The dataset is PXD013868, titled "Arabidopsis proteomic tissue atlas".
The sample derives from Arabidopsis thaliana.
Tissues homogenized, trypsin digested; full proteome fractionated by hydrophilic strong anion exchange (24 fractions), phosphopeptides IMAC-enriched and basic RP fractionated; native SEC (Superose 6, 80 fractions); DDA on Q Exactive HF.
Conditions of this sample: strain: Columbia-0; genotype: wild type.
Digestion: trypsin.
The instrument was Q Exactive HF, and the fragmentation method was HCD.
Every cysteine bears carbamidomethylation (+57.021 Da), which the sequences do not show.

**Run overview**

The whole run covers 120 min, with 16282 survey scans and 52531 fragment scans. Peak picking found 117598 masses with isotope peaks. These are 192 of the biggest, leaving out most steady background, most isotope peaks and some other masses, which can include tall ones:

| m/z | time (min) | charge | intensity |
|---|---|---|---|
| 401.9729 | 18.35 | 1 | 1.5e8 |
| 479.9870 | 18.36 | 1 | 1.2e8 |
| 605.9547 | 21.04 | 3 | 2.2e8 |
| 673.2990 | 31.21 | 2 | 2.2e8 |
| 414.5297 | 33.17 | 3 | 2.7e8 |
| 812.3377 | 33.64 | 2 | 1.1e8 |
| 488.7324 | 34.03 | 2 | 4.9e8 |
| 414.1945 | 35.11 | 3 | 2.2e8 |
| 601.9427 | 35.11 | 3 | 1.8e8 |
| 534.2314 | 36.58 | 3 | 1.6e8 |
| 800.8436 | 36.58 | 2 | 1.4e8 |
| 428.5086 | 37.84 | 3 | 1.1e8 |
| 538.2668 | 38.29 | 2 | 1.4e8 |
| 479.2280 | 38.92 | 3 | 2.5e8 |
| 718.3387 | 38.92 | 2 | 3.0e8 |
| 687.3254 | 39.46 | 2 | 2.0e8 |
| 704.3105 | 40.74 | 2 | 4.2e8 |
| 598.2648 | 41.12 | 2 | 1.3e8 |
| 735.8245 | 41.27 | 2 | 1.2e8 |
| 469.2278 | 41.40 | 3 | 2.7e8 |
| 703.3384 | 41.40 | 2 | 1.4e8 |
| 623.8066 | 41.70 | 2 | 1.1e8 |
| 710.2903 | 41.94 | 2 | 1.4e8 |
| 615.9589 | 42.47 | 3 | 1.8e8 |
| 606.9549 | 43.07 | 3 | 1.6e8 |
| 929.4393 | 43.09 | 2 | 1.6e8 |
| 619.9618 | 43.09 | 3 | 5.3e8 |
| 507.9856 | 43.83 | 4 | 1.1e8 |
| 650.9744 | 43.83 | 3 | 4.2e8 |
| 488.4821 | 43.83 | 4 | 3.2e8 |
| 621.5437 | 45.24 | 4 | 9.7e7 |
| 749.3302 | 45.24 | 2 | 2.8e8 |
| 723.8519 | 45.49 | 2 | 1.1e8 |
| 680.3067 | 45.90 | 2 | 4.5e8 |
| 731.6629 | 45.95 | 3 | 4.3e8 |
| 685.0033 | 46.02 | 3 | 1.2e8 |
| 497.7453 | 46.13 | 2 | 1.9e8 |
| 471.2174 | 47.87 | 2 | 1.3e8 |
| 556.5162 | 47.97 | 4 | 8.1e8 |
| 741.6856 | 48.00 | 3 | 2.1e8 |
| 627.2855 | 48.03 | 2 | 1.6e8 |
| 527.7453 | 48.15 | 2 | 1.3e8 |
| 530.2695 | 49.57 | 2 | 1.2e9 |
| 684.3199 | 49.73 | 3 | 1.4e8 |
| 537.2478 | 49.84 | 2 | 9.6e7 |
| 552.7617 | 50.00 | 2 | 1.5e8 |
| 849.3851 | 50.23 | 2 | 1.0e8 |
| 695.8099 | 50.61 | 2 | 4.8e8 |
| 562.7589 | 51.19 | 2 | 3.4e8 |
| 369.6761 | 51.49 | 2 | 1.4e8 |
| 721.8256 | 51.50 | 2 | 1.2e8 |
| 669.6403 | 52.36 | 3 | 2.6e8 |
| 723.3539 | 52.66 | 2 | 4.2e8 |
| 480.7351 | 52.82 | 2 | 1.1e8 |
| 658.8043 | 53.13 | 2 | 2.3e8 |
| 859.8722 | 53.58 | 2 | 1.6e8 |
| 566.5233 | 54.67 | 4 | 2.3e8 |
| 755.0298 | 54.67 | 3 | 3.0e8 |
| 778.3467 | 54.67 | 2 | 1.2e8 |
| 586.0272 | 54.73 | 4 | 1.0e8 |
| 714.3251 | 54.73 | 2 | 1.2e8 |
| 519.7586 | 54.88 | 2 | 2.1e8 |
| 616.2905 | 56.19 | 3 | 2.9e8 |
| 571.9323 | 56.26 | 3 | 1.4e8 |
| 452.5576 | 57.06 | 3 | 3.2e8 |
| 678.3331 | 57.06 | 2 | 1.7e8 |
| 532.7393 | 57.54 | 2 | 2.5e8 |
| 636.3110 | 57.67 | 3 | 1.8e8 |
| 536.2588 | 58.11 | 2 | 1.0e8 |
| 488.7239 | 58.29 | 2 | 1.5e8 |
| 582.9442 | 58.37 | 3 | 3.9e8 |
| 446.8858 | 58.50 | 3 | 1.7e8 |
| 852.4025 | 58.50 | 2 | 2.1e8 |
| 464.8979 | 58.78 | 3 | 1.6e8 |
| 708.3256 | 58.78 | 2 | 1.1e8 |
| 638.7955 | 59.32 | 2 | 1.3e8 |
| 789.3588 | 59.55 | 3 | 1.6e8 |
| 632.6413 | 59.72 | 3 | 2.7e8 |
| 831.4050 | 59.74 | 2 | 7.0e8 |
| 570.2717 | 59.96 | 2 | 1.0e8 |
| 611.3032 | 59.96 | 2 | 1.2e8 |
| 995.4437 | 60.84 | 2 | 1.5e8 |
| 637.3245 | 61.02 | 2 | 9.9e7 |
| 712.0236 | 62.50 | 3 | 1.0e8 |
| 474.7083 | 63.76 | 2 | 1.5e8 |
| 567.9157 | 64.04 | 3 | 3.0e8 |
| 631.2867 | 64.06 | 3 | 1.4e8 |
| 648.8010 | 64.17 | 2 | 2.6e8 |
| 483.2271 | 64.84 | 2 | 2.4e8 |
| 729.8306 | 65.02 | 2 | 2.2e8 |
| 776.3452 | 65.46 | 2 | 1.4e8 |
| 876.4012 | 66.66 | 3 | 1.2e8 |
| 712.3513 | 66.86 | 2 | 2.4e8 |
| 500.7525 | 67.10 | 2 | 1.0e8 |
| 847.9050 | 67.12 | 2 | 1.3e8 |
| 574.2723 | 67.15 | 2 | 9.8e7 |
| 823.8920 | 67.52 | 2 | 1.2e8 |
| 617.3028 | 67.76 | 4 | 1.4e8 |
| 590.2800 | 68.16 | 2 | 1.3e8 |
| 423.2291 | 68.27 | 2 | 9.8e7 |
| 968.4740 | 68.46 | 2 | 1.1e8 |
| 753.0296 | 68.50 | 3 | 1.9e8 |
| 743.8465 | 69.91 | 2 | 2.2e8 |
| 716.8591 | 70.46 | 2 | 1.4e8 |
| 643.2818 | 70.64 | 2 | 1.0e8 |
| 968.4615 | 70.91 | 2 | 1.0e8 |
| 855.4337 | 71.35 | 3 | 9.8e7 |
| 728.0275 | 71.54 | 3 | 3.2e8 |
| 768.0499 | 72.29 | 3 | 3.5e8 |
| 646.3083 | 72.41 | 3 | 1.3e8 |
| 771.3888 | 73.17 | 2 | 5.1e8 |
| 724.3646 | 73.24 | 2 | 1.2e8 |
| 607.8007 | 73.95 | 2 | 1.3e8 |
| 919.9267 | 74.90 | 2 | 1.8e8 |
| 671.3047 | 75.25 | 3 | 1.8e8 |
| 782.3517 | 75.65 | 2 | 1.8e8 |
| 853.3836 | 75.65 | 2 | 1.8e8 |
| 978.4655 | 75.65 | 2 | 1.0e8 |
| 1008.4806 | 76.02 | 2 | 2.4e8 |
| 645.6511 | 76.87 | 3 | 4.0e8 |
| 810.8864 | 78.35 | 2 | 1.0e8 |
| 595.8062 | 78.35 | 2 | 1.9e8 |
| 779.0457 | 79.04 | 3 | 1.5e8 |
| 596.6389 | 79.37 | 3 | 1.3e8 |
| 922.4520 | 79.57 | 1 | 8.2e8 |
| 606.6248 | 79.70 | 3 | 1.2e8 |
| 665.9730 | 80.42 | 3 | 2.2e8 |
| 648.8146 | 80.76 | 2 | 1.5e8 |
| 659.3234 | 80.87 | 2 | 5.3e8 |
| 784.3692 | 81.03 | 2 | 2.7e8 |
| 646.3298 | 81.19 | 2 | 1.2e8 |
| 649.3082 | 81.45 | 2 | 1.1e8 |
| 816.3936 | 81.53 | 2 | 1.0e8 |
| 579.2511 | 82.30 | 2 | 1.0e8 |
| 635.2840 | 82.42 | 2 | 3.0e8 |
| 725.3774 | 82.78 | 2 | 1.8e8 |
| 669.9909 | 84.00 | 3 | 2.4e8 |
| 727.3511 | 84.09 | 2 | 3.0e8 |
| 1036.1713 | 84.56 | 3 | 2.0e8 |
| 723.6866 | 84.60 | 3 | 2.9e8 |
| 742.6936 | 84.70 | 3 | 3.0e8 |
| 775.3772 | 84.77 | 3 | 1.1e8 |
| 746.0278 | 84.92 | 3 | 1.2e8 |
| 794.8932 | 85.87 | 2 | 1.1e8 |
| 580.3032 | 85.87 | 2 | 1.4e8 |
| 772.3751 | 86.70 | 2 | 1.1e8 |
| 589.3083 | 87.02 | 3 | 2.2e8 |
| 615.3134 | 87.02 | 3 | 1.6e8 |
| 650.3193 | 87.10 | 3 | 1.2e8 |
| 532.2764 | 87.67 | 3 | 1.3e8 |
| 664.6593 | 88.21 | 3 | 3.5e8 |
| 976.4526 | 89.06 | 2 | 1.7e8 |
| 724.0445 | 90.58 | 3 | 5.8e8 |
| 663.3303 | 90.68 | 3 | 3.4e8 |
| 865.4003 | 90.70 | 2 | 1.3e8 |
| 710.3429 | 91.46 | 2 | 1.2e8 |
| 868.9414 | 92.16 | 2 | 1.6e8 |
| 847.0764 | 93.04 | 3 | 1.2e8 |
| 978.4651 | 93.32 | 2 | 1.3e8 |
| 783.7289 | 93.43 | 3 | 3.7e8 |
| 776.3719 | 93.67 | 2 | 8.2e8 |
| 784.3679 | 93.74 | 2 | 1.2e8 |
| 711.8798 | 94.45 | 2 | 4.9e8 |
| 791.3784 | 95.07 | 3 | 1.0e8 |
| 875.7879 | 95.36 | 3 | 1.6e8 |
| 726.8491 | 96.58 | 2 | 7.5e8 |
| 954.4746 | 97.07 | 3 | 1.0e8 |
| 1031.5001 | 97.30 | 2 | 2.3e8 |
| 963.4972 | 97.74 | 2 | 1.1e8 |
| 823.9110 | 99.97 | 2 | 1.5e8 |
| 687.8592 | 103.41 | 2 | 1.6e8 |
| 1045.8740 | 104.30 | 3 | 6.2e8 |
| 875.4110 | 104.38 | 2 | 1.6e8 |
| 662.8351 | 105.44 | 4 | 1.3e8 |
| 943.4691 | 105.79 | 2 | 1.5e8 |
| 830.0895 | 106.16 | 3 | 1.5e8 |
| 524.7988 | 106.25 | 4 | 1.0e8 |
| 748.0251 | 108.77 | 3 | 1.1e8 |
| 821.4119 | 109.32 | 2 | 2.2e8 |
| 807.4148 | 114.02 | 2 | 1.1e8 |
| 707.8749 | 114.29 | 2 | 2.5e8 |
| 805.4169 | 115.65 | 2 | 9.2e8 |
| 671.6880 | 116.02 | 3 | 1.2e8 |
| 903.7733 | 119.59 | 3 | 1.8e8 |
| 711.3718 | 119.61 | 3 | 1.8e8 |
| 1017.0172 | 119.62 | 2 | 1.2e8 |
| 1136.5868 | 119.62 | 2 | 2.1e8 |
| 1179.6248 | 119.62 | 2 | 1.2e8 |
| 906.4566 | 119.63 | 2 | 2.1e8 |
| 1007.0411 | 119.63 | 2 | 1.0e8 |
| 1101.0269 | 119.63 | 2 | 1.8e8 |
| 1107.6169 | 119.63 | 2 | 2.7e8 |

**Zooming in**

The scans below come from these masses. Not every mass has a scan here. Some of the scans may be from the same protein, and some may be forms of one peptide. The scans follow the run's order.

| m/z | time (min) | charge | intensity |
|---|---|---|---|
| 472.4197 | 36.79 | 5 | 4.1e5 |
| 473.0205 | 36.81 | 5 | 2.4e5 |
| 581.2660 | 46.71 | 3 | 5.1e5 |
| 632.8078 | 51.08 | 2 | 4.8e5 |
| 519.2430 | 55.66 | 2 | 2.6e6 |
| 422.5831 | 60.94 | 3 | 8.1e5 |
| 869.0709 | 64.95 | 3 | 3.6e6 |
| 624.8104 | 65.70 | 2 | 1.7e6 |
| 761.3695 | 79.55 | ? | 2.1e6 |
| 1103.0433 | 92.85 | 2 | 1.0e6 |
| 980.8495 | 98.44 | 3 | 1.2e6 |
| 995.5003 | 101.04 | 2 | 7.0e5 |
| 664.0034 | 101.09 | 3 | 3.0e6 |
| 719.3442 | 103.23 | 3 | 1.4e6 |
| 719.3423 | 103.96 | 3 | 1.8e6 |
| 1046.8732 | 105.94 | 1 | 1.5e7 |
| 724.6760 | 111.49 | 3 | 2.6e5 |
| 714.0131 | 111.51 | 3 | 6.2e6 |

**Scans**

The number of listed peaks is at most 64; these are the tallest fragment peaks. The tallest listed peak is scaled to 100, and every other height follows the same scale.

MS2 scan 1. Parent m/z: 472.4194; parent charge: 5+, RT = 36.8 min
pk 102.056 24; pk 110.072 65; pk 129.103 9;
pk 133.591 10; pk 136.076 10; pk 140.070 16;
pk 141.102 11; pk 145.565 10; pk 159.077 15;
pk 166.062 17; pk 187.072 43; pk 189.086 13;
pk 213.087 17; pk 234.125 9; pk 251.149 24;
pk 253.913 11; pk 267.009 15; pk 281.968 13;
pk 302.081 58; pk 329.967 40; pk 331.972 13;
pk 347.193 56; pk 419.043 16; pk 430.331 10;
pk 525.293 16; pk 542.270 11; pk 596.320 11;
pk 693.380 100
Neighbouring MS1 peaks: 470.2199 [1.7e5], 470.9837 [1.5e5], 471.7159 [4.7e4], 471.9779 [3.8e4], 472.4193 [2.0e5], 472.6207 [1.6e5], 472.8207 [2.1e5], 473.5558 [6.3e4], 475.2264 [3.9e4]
Top candidate: ETGETSESDNHIDIHPAVNHR, probability 0.60
Labelled peaks:
m/z 102.056: a1
m/z 110.072: imm. H
m/z 159.077: int TG
m/z 187.072: int GE
m/z 189.086: int TS
m/z 213.087: b2-H2O
m/z 251.149: int HI
m/z 347.193: y6 2+
m/z 525.293: y4
m/z 542.270: y14 3+
m/z 596.320: y5
m/z 693.380: y6

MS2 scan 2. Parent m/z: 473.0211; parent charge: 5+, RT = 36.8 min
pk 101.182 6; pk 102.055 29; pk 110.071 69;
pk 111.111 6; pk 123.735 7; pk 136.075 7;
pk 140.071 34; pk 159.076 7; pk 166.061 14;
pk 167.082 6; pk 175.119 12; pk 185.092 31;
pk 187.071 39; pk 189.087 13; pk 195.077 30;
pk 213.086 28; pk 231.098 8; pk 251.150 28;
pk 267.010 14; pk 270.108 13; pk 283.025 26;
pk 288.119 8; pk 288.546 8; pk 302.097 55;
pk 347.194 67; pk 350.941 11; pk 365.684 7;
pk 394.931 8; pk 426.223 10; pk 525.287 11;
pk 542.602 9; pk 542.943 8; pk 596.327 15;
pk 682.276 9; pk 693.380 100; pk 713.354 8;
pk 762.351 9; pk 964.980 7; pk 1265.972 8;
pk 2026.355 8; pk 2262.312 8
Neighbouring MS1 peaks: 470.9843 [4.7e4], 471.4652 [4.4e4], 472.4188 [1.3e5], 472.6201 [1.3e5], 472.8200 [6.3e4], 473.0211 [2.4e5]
Top candidate: ETGETSESDNHIDIHPAVNHR at M+3, probability 0.85
Labelled peaks:
m/z 102.055: a1
m/z 110.071: imm. H
m/z 159.076: int TG
m/z 175.119: y1
m/z 187.071: int GE
m/z 189.087: int TS
m/z 213.086: b2-H2O
m/z 231.098: b2
m/z 251.150: int HI
m/z 270.108: b3-H2O
m/z 288.119: b3
m/z 347.194: y6 2+
m/z 426.223: y3
m/z 525.287: y4
m/z 596.327: y5
m/z 693.380: y6

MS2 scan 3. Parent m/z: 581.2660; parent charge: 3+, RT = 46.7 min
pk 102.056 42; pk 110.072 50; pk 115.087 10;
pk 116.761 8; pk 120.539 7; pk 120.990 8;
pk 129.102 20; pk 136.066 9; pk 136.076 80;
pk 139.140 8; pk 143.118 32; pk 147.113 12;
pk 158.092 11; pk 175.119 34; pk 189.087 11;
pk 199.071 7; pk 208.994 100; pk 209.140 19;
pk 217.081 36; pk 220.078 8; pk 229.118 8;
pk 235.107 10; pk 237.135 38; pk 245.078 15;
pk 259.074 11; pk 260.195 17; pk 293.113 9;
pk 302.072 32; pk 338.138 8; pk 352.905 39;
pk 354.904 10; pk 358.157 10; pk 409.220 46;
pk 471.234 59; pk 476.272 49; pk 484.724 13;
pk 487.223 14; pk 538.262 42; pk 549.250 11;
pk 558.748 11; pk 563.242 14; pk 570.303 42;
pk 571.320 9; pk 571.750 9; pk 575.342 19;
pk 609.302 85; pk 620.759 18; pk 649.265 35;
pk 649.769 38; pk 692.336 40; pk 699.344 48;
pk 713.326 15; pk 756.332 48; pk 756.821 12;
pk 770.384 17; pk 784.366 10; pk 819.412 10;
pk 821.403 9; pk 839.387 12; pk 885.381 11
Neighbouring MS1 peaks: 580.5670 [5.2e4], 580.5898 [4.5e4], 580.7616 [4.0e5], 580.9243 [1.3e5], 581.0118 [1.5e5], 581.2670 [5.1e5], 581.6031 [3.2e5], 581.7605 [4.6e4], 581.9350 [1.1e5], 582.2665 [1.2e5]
Top candidate: HVYAVEASEM[Oxidation]AEYAR, probability 0.99
Labelled peaks:
m/z 102.056: imm. E
m/z 110.072: imm. H
m/z 136.076: imm. Y
m/z 158.092: y1-NH3
m/z 175.119: y1
m/z 189.087: int SE-CO
m/z 199.071: int SE-H2O
m/z 209.140: a2
m/z 217.081: int SE
m/z 229.118: int VE
m/z 235.107: int YA
m/z 237.135: b2
m/z 293.113: int EY
m/z 409.220: y3
m/z 471.234: b4
m/z 484.724: b9-H2O 2+
m/z 538.262: y4
m/z 570.303: b5
m/z 609.302: y5
m/z 692.336: y6-CH4SO
m/z 699.344: b6
m/z 756.332: y6
m/z 770.384: b7
m/z 885.381: y7

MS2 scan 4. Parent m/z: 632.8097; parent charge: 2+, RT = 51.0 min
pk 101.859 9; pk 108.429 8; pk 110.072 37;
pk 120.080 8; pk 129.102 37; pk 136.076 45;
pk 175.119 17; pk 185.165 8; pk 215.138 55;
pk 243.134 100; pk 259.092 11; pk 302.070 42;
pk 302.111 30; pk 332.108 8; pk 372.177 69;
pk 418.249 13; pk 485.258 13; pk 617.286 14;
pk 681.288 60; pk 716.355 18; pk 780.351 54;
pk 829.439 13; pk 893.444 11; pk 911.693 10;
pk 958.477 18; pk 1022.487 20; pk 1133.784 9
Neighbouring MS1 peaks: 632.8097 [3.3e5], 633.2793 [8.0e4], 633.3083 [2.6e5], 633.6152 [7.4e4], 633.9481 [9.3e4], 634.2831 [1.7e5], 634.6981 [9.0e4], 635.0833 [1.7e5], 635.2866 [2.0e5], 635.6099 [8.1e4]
Top candidate: IEELVEETM[Oxidation]R, probability 0.99
Labelled peaks:
m/z 175.119: y1
m/z 215.138: a2
m/z 243.134: b2
m/z 259.092: int EE
m/z 372.177: b3
m/z 485.258: b4
m/z 617.286: y5-CH4SO
m/z 681.288: y5
m/z 716.355: y6-CH4SO
m/z 780.351: y6
m/z 829.439: y7-CH4SO
m/z 893.444: y7
m/z 1022.487: y8

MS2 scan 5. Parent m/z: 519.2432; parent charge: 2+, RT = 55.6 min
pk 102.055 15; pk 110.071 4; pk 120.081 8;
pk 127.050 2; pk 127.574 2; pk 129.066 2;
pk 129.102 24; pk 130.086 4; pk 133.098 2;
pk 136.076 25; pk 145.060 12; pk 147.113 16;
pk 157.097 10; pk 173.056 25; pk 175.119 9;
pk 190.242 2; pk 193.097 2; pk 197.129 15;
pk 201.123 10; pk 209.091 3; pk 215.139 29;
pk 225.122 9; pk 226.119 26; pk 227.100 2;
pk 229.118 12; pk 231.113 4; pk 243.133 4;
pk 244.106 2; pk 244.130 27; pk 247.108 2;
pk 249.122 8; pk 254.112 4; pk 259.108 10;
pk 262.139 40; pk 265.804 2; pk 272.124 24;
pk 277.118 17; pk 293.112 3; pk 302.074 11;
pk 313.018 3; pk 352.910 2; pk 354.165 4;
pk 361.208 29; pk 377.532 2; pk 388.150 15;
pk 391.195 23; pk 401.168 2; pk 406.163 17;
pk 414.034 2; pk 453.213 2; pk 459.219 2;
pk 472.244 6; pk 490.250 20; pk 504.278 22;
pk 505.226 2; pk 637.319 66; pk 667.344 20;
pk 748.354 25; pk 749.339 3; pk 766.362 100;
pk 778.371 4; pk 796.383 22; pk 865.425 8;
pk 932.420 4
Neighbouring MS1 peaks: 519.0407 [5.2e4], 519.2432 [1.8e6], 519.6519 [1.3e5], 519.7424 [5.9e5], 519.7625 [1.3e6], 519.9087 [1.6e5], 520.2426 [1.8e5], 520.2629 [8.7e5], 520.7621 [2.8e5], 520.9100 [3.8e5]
Top candidate: DGVEFEVDK, probability 0.99
Labelled peaks:
m/z 102.055: imm. E
m/z 120.081: imm. F
m/z 129.102: y1-H2O
m/z 130.086: y1-NH3
m/z 145.060: a2
m/z 147.113: y1
m/z 157.097: int GV
m/z 173.056: b2
m/z 201.123: int VE-CO
m/z 229.118: int VE
m/z 244.130: a3
m/z 249.122: int EF-CO
m/z 254.112: b3-H2O
m/z 259.108: int EF-H2O
m/z 262.139: y2
m/z 272.124: b3
m/z 277.118: int EF
m/z 361.208: y3
m/z 388.150: int EFE-H2O
m/z 401.168: b4
m/z 406.163: int EFE
m/z 453.213: y8-NH3 2+
m/z 472.244: y4-H2O
m/z 490.250: y4
m/z 505.226: int VEFE
m/z 637.319: y5
m/z 748.354: y6-H2O
m/z 749.339: y6-NH3
m/z 766.362: y6
m/z 865.425: y7
Looks chimeric with: EIEYLTDR [z=2] - y1 175.119, b2 243.133, y3 391.195, y4 504.278, y5 667.344, y6 796.383

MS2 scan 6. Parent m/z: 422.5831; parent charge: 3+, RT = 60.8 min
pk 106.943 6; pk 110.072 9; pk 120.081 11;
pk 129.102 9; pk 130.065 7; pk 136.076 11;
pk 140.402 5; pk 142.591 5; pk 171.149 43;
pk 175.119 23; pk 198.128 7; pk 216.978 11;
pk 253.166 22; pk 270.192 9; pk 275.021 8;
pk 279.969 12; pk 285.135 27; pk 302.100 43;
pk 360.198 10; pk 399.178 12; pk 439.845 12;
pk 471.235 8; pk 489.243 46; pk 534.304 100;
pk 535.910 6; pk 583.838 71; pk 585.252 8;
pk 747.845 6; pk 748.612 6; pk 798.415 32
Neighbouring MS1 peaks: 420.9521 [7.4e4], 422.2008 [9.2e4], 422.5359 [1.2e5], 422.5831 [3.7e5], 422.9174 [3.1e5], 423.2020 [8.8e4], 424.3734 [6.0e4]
Top candidate: VVLRPSYLYR, probability 0.90
Labelled peaks:
m/z 136.076: imm. Y
m/z 171.149: a2
m/z 175.119: y1
m/z 270.192: int LR
m/z 534.304: y8 2+
m/z 583.838: y9 2+
m/z 798.415: y6

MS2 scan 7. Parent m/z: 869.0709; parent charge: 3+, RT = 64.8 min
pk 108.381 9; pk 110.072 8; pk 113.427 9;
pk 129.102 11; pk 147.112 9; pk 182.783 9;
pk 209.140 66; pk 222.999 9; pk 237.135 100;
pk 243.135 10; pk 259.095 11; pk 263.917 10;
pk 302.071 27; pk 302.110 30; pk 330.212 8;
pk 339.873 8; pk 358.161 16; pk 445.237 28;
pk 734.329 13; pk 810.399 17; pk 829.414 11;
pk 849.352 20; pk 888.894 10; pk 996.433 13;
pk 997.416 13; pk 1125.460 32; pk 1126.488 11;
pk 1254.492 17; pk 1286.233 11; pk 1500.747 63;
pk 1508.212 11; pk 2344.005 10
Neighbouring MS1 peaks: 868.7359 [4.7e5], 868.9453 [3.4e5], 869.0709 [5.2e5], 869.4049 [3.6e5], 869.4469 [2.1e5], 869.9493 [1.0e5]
Top candidate: EEVIKNDPPTNLEEFDDSSPNSK at M+1, probability 0.90
Labelled peaks:
m/z 129.102: y1-H2O
m/z 147.112: y1
m/z 259.095: b2
m/z 358.161: b3
m/z 445.237: y4
m/z 734.329: y7
m/z 810.399: b7-H2O
m/z 849.352: y8
m/z 888.894: y16 2+
m/z 996.433: y9
m/z 1125.460: y10
m/z 1254.492: y11

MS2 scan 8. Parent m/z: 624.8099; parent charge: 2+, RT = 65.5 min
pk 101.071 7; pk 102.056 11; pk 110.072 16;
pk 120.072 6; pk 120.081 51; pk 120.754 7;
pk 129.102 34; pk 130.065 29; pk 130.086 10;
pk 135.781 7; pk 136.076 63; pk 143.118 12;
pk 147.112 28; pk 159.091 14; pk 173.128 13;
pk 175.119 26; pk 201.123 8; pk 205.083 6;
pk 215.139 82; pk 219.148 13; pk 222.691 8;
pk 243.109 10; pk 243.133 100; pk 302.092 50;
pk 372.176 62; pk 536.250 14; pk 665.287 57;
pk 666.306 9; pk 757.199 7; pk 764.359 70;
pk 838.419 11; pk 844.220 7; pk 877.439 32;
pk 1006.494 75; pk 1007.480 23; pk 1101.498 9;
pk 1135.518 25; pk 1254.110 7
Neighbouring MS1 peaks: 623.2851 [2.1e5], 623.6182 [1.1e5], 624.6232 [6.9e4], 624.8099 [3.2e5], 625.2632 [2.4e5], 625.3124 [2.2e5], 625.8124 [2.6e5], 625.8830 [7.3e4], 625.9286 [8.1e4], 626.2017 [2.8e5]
Against scan 4, this peptide measures about 16.00 Da lighter. Recurring here: that scan's b2, b3 and y1. Shifted by that mass: scan 4's y5 to 665.287, y6 to 764.359, y7 to 877.439, y8 to 1006.494.
Top candidate: IEELVEETMR, probability 0.99
Labelled peaks:
m/z 102.056: imm. E
m/z 175.119: y1
m/z 215.139: a2
m/z 243.133: b2
m/z 372.176: b3
m/z 536.250: y4
m/z 665.287: y5
m/z 764.359: y6
m/z 877.439: y7
m/z 1006.494: y8
m/z 1135.518: y9

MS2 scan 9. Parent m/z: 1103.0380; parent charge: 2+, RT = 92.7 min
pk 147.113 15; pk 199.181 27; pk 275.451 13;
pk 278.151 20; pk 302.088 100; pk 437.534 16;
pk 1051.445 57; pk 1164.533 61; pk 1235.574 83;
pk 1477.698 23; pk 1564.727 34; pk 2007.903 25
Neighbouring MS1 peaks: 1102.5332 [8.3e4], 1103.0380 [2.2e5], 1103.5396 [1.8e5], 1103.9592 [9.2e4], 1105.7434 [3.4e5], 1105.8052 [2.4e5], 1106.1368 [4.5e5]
Top candidate: LIEEGVSELAIQDCEQIMK, probability 0.90
Labelled peaks:
m/z 147.113: y1
m/z 199.181: a2
m/z 278.151: y2
m/z 1051.445: y8
m/z 1164.533: y9
m/z 1235.574: y10
m/z 1477.698: y12
m/z 1564.727: y13

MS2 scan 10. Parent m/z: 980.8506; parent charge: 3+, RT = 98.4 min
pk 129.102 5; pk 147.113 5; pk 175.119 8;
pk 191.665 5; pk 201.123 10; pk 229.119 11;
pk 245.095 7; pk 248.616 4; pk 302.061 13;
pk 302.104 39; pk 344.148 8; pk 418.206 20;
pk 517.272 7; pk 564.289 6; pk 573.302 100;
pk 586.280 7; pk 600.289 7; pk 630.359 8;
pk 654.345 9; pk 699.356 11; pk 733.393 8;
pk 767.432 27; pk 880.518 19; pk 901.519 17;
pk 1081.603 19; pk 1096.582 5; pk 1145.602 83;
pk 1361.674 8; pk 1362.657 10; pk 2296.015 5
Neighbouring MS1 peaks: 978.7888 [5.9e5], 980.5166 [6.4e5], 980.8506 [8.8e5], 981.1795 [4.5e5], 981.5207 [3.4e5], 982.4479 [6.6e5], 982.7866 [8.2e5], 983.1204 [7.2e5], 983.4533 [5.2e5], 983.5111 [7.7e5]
Top candidate: VEDIELPEKADILISEPM[Oxidation]GTLLVNER at M+1, probability 0.90
Labelled peaks:
m/z 175.119: y1
m/z 201.123: a2
m/z 229.119: b2
m/z 245.095: int PM[Oxidation]
m/z 344.148: b3
m/z 418.206: y3
m/z 517.272: y4
m/z 573.302: y10 2+
m/z 630.359: y5
m/z 654.345: int PEKADI
m/z 699.356: b6
m/z 733.393: b13 2+
m/z 901.519: y8
m/z 1081.603: y10-CH4SO
m/z 1145.602: y10
m/z 1361.674: y12

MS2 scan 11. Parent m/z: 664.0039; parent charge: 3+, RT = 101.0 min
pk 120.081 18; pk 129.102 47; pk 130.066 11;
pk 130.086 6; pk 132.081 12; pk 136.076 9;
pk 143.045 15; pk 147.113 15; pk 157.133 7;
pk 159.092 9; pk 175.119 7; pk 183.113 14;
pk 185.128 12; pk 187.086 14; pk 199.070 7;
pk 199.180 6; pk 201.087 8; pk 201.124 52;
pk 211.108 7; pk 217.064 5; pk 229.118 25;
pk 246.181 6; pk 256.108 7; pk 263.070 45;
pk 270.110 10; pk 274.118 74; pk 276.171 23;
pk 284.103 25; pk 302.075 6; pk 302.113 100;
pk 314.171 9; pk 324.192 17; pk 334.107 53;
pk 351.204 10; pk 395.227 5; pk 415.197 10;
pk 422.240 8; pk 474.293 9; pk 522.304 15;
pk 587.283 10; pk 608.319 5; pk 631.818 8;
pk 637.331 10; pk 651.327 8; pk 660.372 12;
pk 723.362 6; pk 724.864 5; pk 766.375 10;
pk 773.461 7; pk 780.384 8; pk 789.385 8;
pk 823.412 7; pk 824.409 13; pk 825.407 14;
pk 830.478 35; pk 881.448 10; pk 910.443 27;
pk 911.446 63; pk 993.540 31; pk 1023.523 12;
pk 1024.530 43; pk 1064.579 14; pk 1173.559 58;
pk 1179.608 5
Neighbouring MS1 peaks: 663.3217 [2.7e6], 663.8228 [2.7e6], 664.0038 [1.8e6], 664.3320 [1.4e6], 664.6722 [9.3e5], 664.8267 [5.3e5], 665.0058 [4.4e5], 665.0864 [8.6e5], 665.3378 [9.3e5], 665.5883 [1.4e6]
Top candidate: EVLAEFKPYFEDSFIR, probability 0.99
Labelled peaks:
m/z 120.081: imm. F
m/z 136.076: imm. Y
m/z 175.119: y1
m/z 201.124: a2
m/z 211.108: b2-H2O
m/z 229.118: b2
m/z 314.171: int LAE
m/z 324.192: b3-H2O
m/z 395.227: b4-H2O
m/z 522.304: y4
m/z 587.283: y9 2+
m/z 637.331: y5
m/z 651.327: y10 2+
m/z 724.864: y11 2+
m/z 766.375: y6
m/z 780.384: y12-H2O 2+
m/z 789.385: y12 2+
m/z 881.448: y14 2+
m/z 1173.559: y9
Looks chimeric with: DWLSTNWAGFK [z=2] - y1 147.113, b2 302.113, y3 351.204, b3 415.197, y4 422.240, y5 608.319, y7 823.412, y8 910.443, y9 1023.523

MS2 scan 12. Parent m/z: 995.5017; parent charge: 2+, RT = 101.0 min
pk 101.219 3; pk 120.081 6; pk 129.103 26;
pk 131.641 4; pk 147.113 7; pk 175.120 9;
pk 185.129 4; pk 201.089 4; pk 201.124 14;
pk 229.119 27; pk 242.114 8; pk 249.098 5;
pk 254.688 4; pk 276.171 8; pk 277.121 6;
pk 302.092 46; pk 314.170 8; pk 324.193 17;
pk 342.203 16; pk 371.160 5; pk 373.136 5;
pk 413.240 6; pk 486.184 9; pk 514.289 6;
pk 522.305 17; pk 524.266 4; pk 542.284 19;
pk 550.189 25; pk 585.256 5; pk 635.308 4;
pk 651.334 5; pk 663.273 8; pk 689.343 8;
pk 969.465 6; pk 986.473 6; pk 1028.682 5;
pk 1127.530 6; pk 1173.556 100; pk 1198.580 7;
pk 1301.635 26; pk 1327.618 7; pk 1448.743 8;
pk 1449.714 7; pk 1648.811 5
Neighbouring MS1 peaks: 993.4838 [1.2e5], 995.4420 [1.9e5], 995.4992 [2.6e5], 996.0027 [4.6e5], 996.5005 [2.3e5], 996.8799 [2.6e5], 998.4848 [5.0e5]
Same neutral mass as scan 11, at another charge and at about the same time. The peaks in common include that scan's b2, y1, y4, y9 and y10 2+.
Top candidate: EVLAEFKPYFEDSFIR, probability 0.99
Labelled peaks:
m/z 120.081: imm. F
m/z 175.120: y1
m/z 185.129: int LA
m/z 201.089: int AE
m/z 201.124: a2
m/z 229.119: b2
m/z 276.171: int FK
m/z 277.121: int EF
m/z 314.170: int LAE
m/z 324.193: b3-H2O
m/z 342.203: b3
m/z 413.240: b4
m/z 514.289: a5
m/z 522.305: y4
m/z 524.266: b5-H2O
m/z 542.284: b5
m/z 651.334: y10 2+
m/z 689.343: b6
m/z 1173.556: y9
m/z 1448.743: y11
m/z 1648.811: y13

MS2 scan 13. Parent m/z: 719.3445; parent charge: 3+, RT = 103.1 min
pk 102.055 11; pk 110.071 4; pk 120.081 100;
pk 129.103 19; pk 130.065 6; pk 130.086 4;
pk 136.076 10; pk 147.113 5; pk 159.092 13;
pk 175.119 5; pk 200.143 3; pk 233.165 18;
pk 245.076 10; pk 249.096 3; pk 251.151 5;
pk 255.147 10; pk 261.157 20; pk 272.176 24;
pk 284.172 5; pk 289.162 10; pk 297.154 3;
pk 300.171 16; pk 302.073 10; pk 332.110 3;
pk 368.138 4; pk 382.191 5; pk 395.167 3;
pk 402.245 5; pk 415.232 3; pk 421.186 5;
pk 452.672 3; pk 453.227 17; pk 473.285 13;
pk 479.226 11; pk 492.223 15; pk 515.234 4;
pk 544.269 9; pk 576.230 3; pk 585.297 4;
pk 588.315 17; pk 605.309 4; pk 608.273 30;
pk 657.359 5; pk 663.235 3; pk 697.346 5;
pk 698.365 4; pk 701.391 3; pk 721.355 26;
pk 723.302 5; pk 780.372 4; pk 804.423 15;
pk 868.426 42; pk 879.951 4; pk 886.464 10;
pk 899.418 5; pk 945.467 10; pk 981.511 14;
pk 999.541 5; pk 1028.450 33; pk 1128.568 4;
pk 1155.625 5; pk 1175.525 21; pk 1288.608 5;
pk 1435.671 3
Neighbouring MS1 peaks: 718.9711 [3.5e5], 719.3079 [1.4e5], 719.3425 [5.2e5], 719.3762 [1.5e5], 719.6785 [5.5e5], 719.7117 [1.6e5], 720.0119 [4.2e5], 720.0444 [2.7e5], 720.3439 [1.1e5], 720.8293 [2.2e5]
Top candidate: IHMAPFSDEFLFIEM[Oxidation]ANK, probability 0.99
Labelled peaks:
m/z 102.055: imm. E
m/z 110.071: imm. H
m/z 120.081: imm. F
m/z 129.103: y1-H2O
m/z 130.086: y1-NH3
m/z 147.113: y1
m/z 245.076: int DE
m/z 251.151: b2
m/z 261.157: y2
m/z 332.110: int SDE
m/z 382.191: b3
m/z 415.232: y4-CH4SO
m/z 453.227: b4
m/z 479.226: y4
m/z 544.269: y5-CH4SO
m/z 576.230: int PFSDE
m/z 608.273: y5
m/z 657.359: y6-CH4SO
m/z 697.346: b6
m/z 721.355: y6
m/z 723.302: int PFSDEF
m/z 804.423: y7-CH4SO
m/z 868.426: y7
m/z 899.418: b8
m/z 981.511: y8
m/z 1028.450: b9
m/z 1128.568: y9
m/z 1175.525: b10
m/z 1288.608: b11
m/z 1435.671: b12

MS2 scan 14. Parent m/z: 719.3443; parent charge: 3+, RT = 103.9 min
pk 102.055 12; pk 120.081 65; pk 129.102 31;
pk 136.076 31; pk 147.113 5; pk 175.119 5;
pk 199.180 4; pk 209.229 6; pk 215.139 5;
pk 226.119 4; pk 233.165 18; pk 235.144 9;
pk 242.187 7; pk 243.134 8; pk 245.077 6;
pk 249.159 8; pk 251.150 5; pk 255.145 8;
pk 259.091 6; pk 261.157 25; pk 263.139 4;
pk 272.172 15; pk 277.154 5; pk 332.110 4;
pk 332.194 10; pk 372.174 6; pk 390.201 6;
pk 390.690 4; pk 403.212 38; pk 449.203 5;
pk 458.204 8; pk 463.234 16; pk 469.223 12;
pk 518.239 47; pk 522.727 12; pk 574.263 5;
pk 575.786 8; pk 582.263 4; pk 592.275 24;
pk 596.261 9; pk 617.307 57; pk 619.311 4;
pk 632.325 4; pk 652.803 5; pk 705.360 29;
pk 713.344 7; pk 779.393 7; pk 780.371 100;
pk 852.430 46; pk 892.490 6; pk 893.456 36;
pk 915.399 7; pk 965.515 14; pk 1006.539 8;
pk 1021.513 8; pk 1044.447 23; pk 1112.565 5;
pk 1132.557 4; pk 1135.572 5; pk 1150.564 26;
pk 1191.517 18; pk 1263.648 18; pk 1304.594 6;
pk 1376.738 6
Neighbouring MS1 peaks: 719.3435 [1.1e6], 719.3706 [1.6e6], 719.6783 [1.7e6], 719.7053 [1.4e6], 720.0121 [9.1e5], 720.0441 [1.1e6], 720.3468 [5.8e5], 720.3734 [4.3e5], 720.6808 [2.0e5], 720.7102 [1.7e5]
Same precursor as scan 13. A modification may sit on another residue here, which would move the fragments between the two sites. Shared peaks include scan 13's b2, y1 and y2.
Top candidate: IHM[Oxidation]APFSDEFLFIEMANK, probability 0.99
Labelled peaks:
m/z 102.055: imm. E
m/z 120.081: imm. F
m/z 129.102: y1-H2O
m/z 147.113: y1
m/z 251.150: b2
m/z 261.157: y2
m/z 332.110: int SDE
m/z 332.194: y3
m/z 390.201: int EFL
m/z 449.203: b8-H2O 2+
m/z 458.204: b8 2+
m/z 463.234: y4
m/z 469.223: b4
m/z 522.727: b9 2+
m/z 574.263: y5-H2O
m/z 592.275: y5
m/z 596.261: b10 2+
m/z 652.803: b11 2+
m/z 705.360: y6
m/z 713.344: b6
m/z 852.430: y7
m/z 915.399: b8
m/z 965.515: y8
m/z 1044.447: b9
m/z 1191.517: b10
m/z 1304.594: b11

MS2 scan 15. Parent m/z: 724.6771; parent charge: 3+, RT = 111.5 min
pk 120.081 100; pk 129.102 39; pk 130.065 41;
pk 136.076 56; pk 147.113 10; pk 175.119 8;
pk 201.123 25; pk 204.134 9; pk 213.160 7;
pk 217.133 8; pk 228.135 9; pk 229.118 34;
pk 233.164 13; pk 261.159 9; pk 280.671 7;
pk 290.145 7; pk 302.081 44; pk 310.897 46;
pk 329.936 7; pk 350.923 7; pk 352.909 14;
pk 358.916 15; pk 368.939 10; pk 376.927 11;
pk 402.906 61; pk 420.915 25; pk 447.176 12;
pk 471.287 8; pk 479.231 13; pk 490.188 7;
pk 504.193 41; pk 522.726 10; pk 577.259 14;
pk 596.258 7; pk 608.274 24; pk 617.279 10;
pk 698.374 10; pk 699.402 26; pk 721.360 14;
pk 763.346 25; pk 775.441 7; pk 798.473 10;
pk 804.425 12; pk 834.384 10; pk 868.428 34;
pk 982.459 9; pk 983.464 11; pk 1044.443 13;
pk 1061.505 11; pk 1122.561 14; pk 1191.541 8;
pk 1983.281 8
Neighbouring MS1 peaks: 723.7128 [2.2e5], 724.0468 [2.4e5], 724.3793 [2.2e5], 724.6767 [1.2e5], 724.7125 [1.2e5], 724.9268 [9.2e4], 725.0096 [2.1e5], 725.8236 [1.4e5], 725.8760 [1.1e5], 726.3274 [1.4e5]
Relative to scan 13, the neutral mass is about 16.00 Da heavier. Shared peaks include scan 13's y1, y2, y4, y5, y6 and y7. Shifted by that mass: scan 13's b9 to 1044.443, b10 to 1191.541.
Top candidate: IHM[Oxidation]APFSDEFLFIEM[Oxidation]ANK, probability 0.90
Labelled peaks:
m/z 120.081: imm. F
m/z 129.102: y1-H2O
m/z 147.113: y1
m/z 261.159: y2
m/z 479.231: y4
m/z 522.726: b9 2+
m/z 596.258: b10 2+
m/z 608.274: y5
m/z 721.360: y6
m/z 804.425: y7-CH4SO
m/z 868.428: y7
m/z 1044.443: b9
m/z 1191.541: b10

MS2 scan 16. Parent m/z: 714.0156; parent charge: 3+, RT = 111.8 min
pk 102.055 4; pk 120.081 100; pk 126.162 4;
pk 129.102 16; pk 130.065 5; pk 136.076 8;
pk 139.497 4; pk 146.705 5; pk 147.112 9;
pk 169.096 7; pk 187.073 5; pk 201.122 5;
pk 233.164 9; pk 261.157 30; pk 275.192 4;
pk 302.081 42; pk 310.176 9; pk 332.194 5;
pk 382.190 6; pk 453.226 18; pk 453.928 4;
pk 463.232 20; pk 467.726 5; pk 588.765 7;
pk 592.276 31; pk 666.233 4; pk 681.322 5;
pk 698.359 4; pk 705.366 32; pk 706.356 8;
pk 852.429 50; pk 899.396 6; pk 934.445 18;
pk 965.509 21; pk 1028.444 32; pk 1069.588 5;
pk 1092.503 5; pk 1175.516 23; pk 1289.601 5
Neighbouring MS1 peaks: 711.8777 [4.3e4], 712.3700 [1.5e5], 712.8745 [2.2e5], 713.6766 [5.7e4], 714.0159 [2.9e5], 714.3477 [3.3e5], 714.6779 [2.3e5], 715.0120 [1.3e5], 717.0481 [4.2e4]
Compared with scan 14, the neutral mass is about 15.99 Da lighter. The peaks in common include scan 14's y1, y2, y3, y4, y5, y6, y7 and y8. Moved by the same mass: scan 14's b4 to 453.226, b8 to 899.396, b9 to 1028.444, b10 to 1175.516.
Top candidate: IHMAPFSDEFLFIEMANK, probability 0.99
Labelled peaks:
m/z 102.055: imm. E
m/z 120.081: imm. F
m/z 129.102: y1-H2O
m/z 147.112: y1
m/z 169.096: int AP
m/z 261.157: y2
m/z 332.194: y3
m/z 382.190: b3
m/z 453.226: b4
m/z 463.232: y4
m/z 592.276: y5
m/z 705.366: y6
m/z 852.429: y7
m/z 899.396: b8
m/z 965.509: y8
m/z 1028.444: b9
m/z 1175.516: b10

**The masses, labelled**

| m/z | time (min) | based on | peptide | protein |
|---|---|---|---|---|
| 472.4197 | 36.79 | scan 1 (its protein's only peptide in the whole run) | ETGETSESDNHIDIHPAVNHR (uncertain) | At1g03900, if the peptide is right (rests on one peptide) |
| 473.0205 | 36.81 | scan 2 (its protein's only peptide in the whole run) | ETGETSESDNHIDIHPAVNHR at M+3 | At1g03900 (rests on one peptide) |
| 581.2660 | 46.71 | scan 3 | HVYAVEASEM[Oxidation]AEYAR | PRMT13 (or a close relative) |
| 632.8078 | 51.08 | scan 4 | IEELVEETM[Oxidation]R | hypothetical protein (A0A7G2E9V2) |
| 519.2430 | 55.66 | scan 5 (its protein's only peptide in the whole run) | DGVEFEVDK | Classical AGP protein (Q9LYG2) (rests on one peptide) |
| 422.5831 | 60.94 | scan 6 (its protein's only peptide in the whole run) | VVLRPSYLYR | REM19 (or a close relative) (rests on one peptide) |
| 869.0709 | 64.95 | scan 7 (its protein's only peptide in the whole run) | EEVIKNDPPTNLEEFDDSSPNSK at M+1 | Arginine-glutamic acid dipeptide repeat protein (Q8GZA1) (rests on one peptide) |
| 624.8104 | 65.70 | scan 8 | IEELVEETMR | hypothetical protein (A0A7G2E9V2) |
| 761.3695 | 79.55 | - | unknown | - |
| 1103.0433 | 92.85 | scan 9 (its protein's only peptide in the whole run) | LIEEGVSELAIQDCEQIMK | ORP1C (rests on one peptide) |
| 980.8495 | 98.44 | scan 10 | VEDIELPEKADILISEPM[Oxidation]GTLLVNER at M+1 | PRMT13 |
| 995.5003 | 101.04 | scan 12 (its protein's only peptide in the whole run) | EVLAEFKPYFEDSFIR | POLIA (rests on one peptide) |
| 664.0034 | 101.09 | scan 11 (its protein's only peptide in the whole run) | EVLAEFKPYFEDSFIR | POLIA (rests on one peptide) |
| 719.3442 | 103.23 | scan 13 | IHMAPFSDEFLFIEM[Oxidation]ANK | PRMT13 |
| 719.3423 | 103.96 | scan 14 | IHM[Oxidation]APFSDEFLFIEMANK | PRMT13 |
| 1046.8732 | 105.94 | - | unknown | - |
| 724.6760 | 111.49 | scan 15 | IHM[Oxidation]APFSDEFLFIEM[Oxidation]ANK | PRMT13 |
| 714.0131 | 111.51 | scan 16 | IHMAPFSDEFLFIEMANK | PRMT13 |

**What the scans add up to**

- Scans 3, 10, 13, 14, 15 and 16: 3 peptides of Probable histone-arginine methyltransferase 1.3 (PRMT13, Q84W92). These scans cover residues 208-222, 242-267 and 293-310 of its 535 residues. 1 of the peptides could also come from a close relative.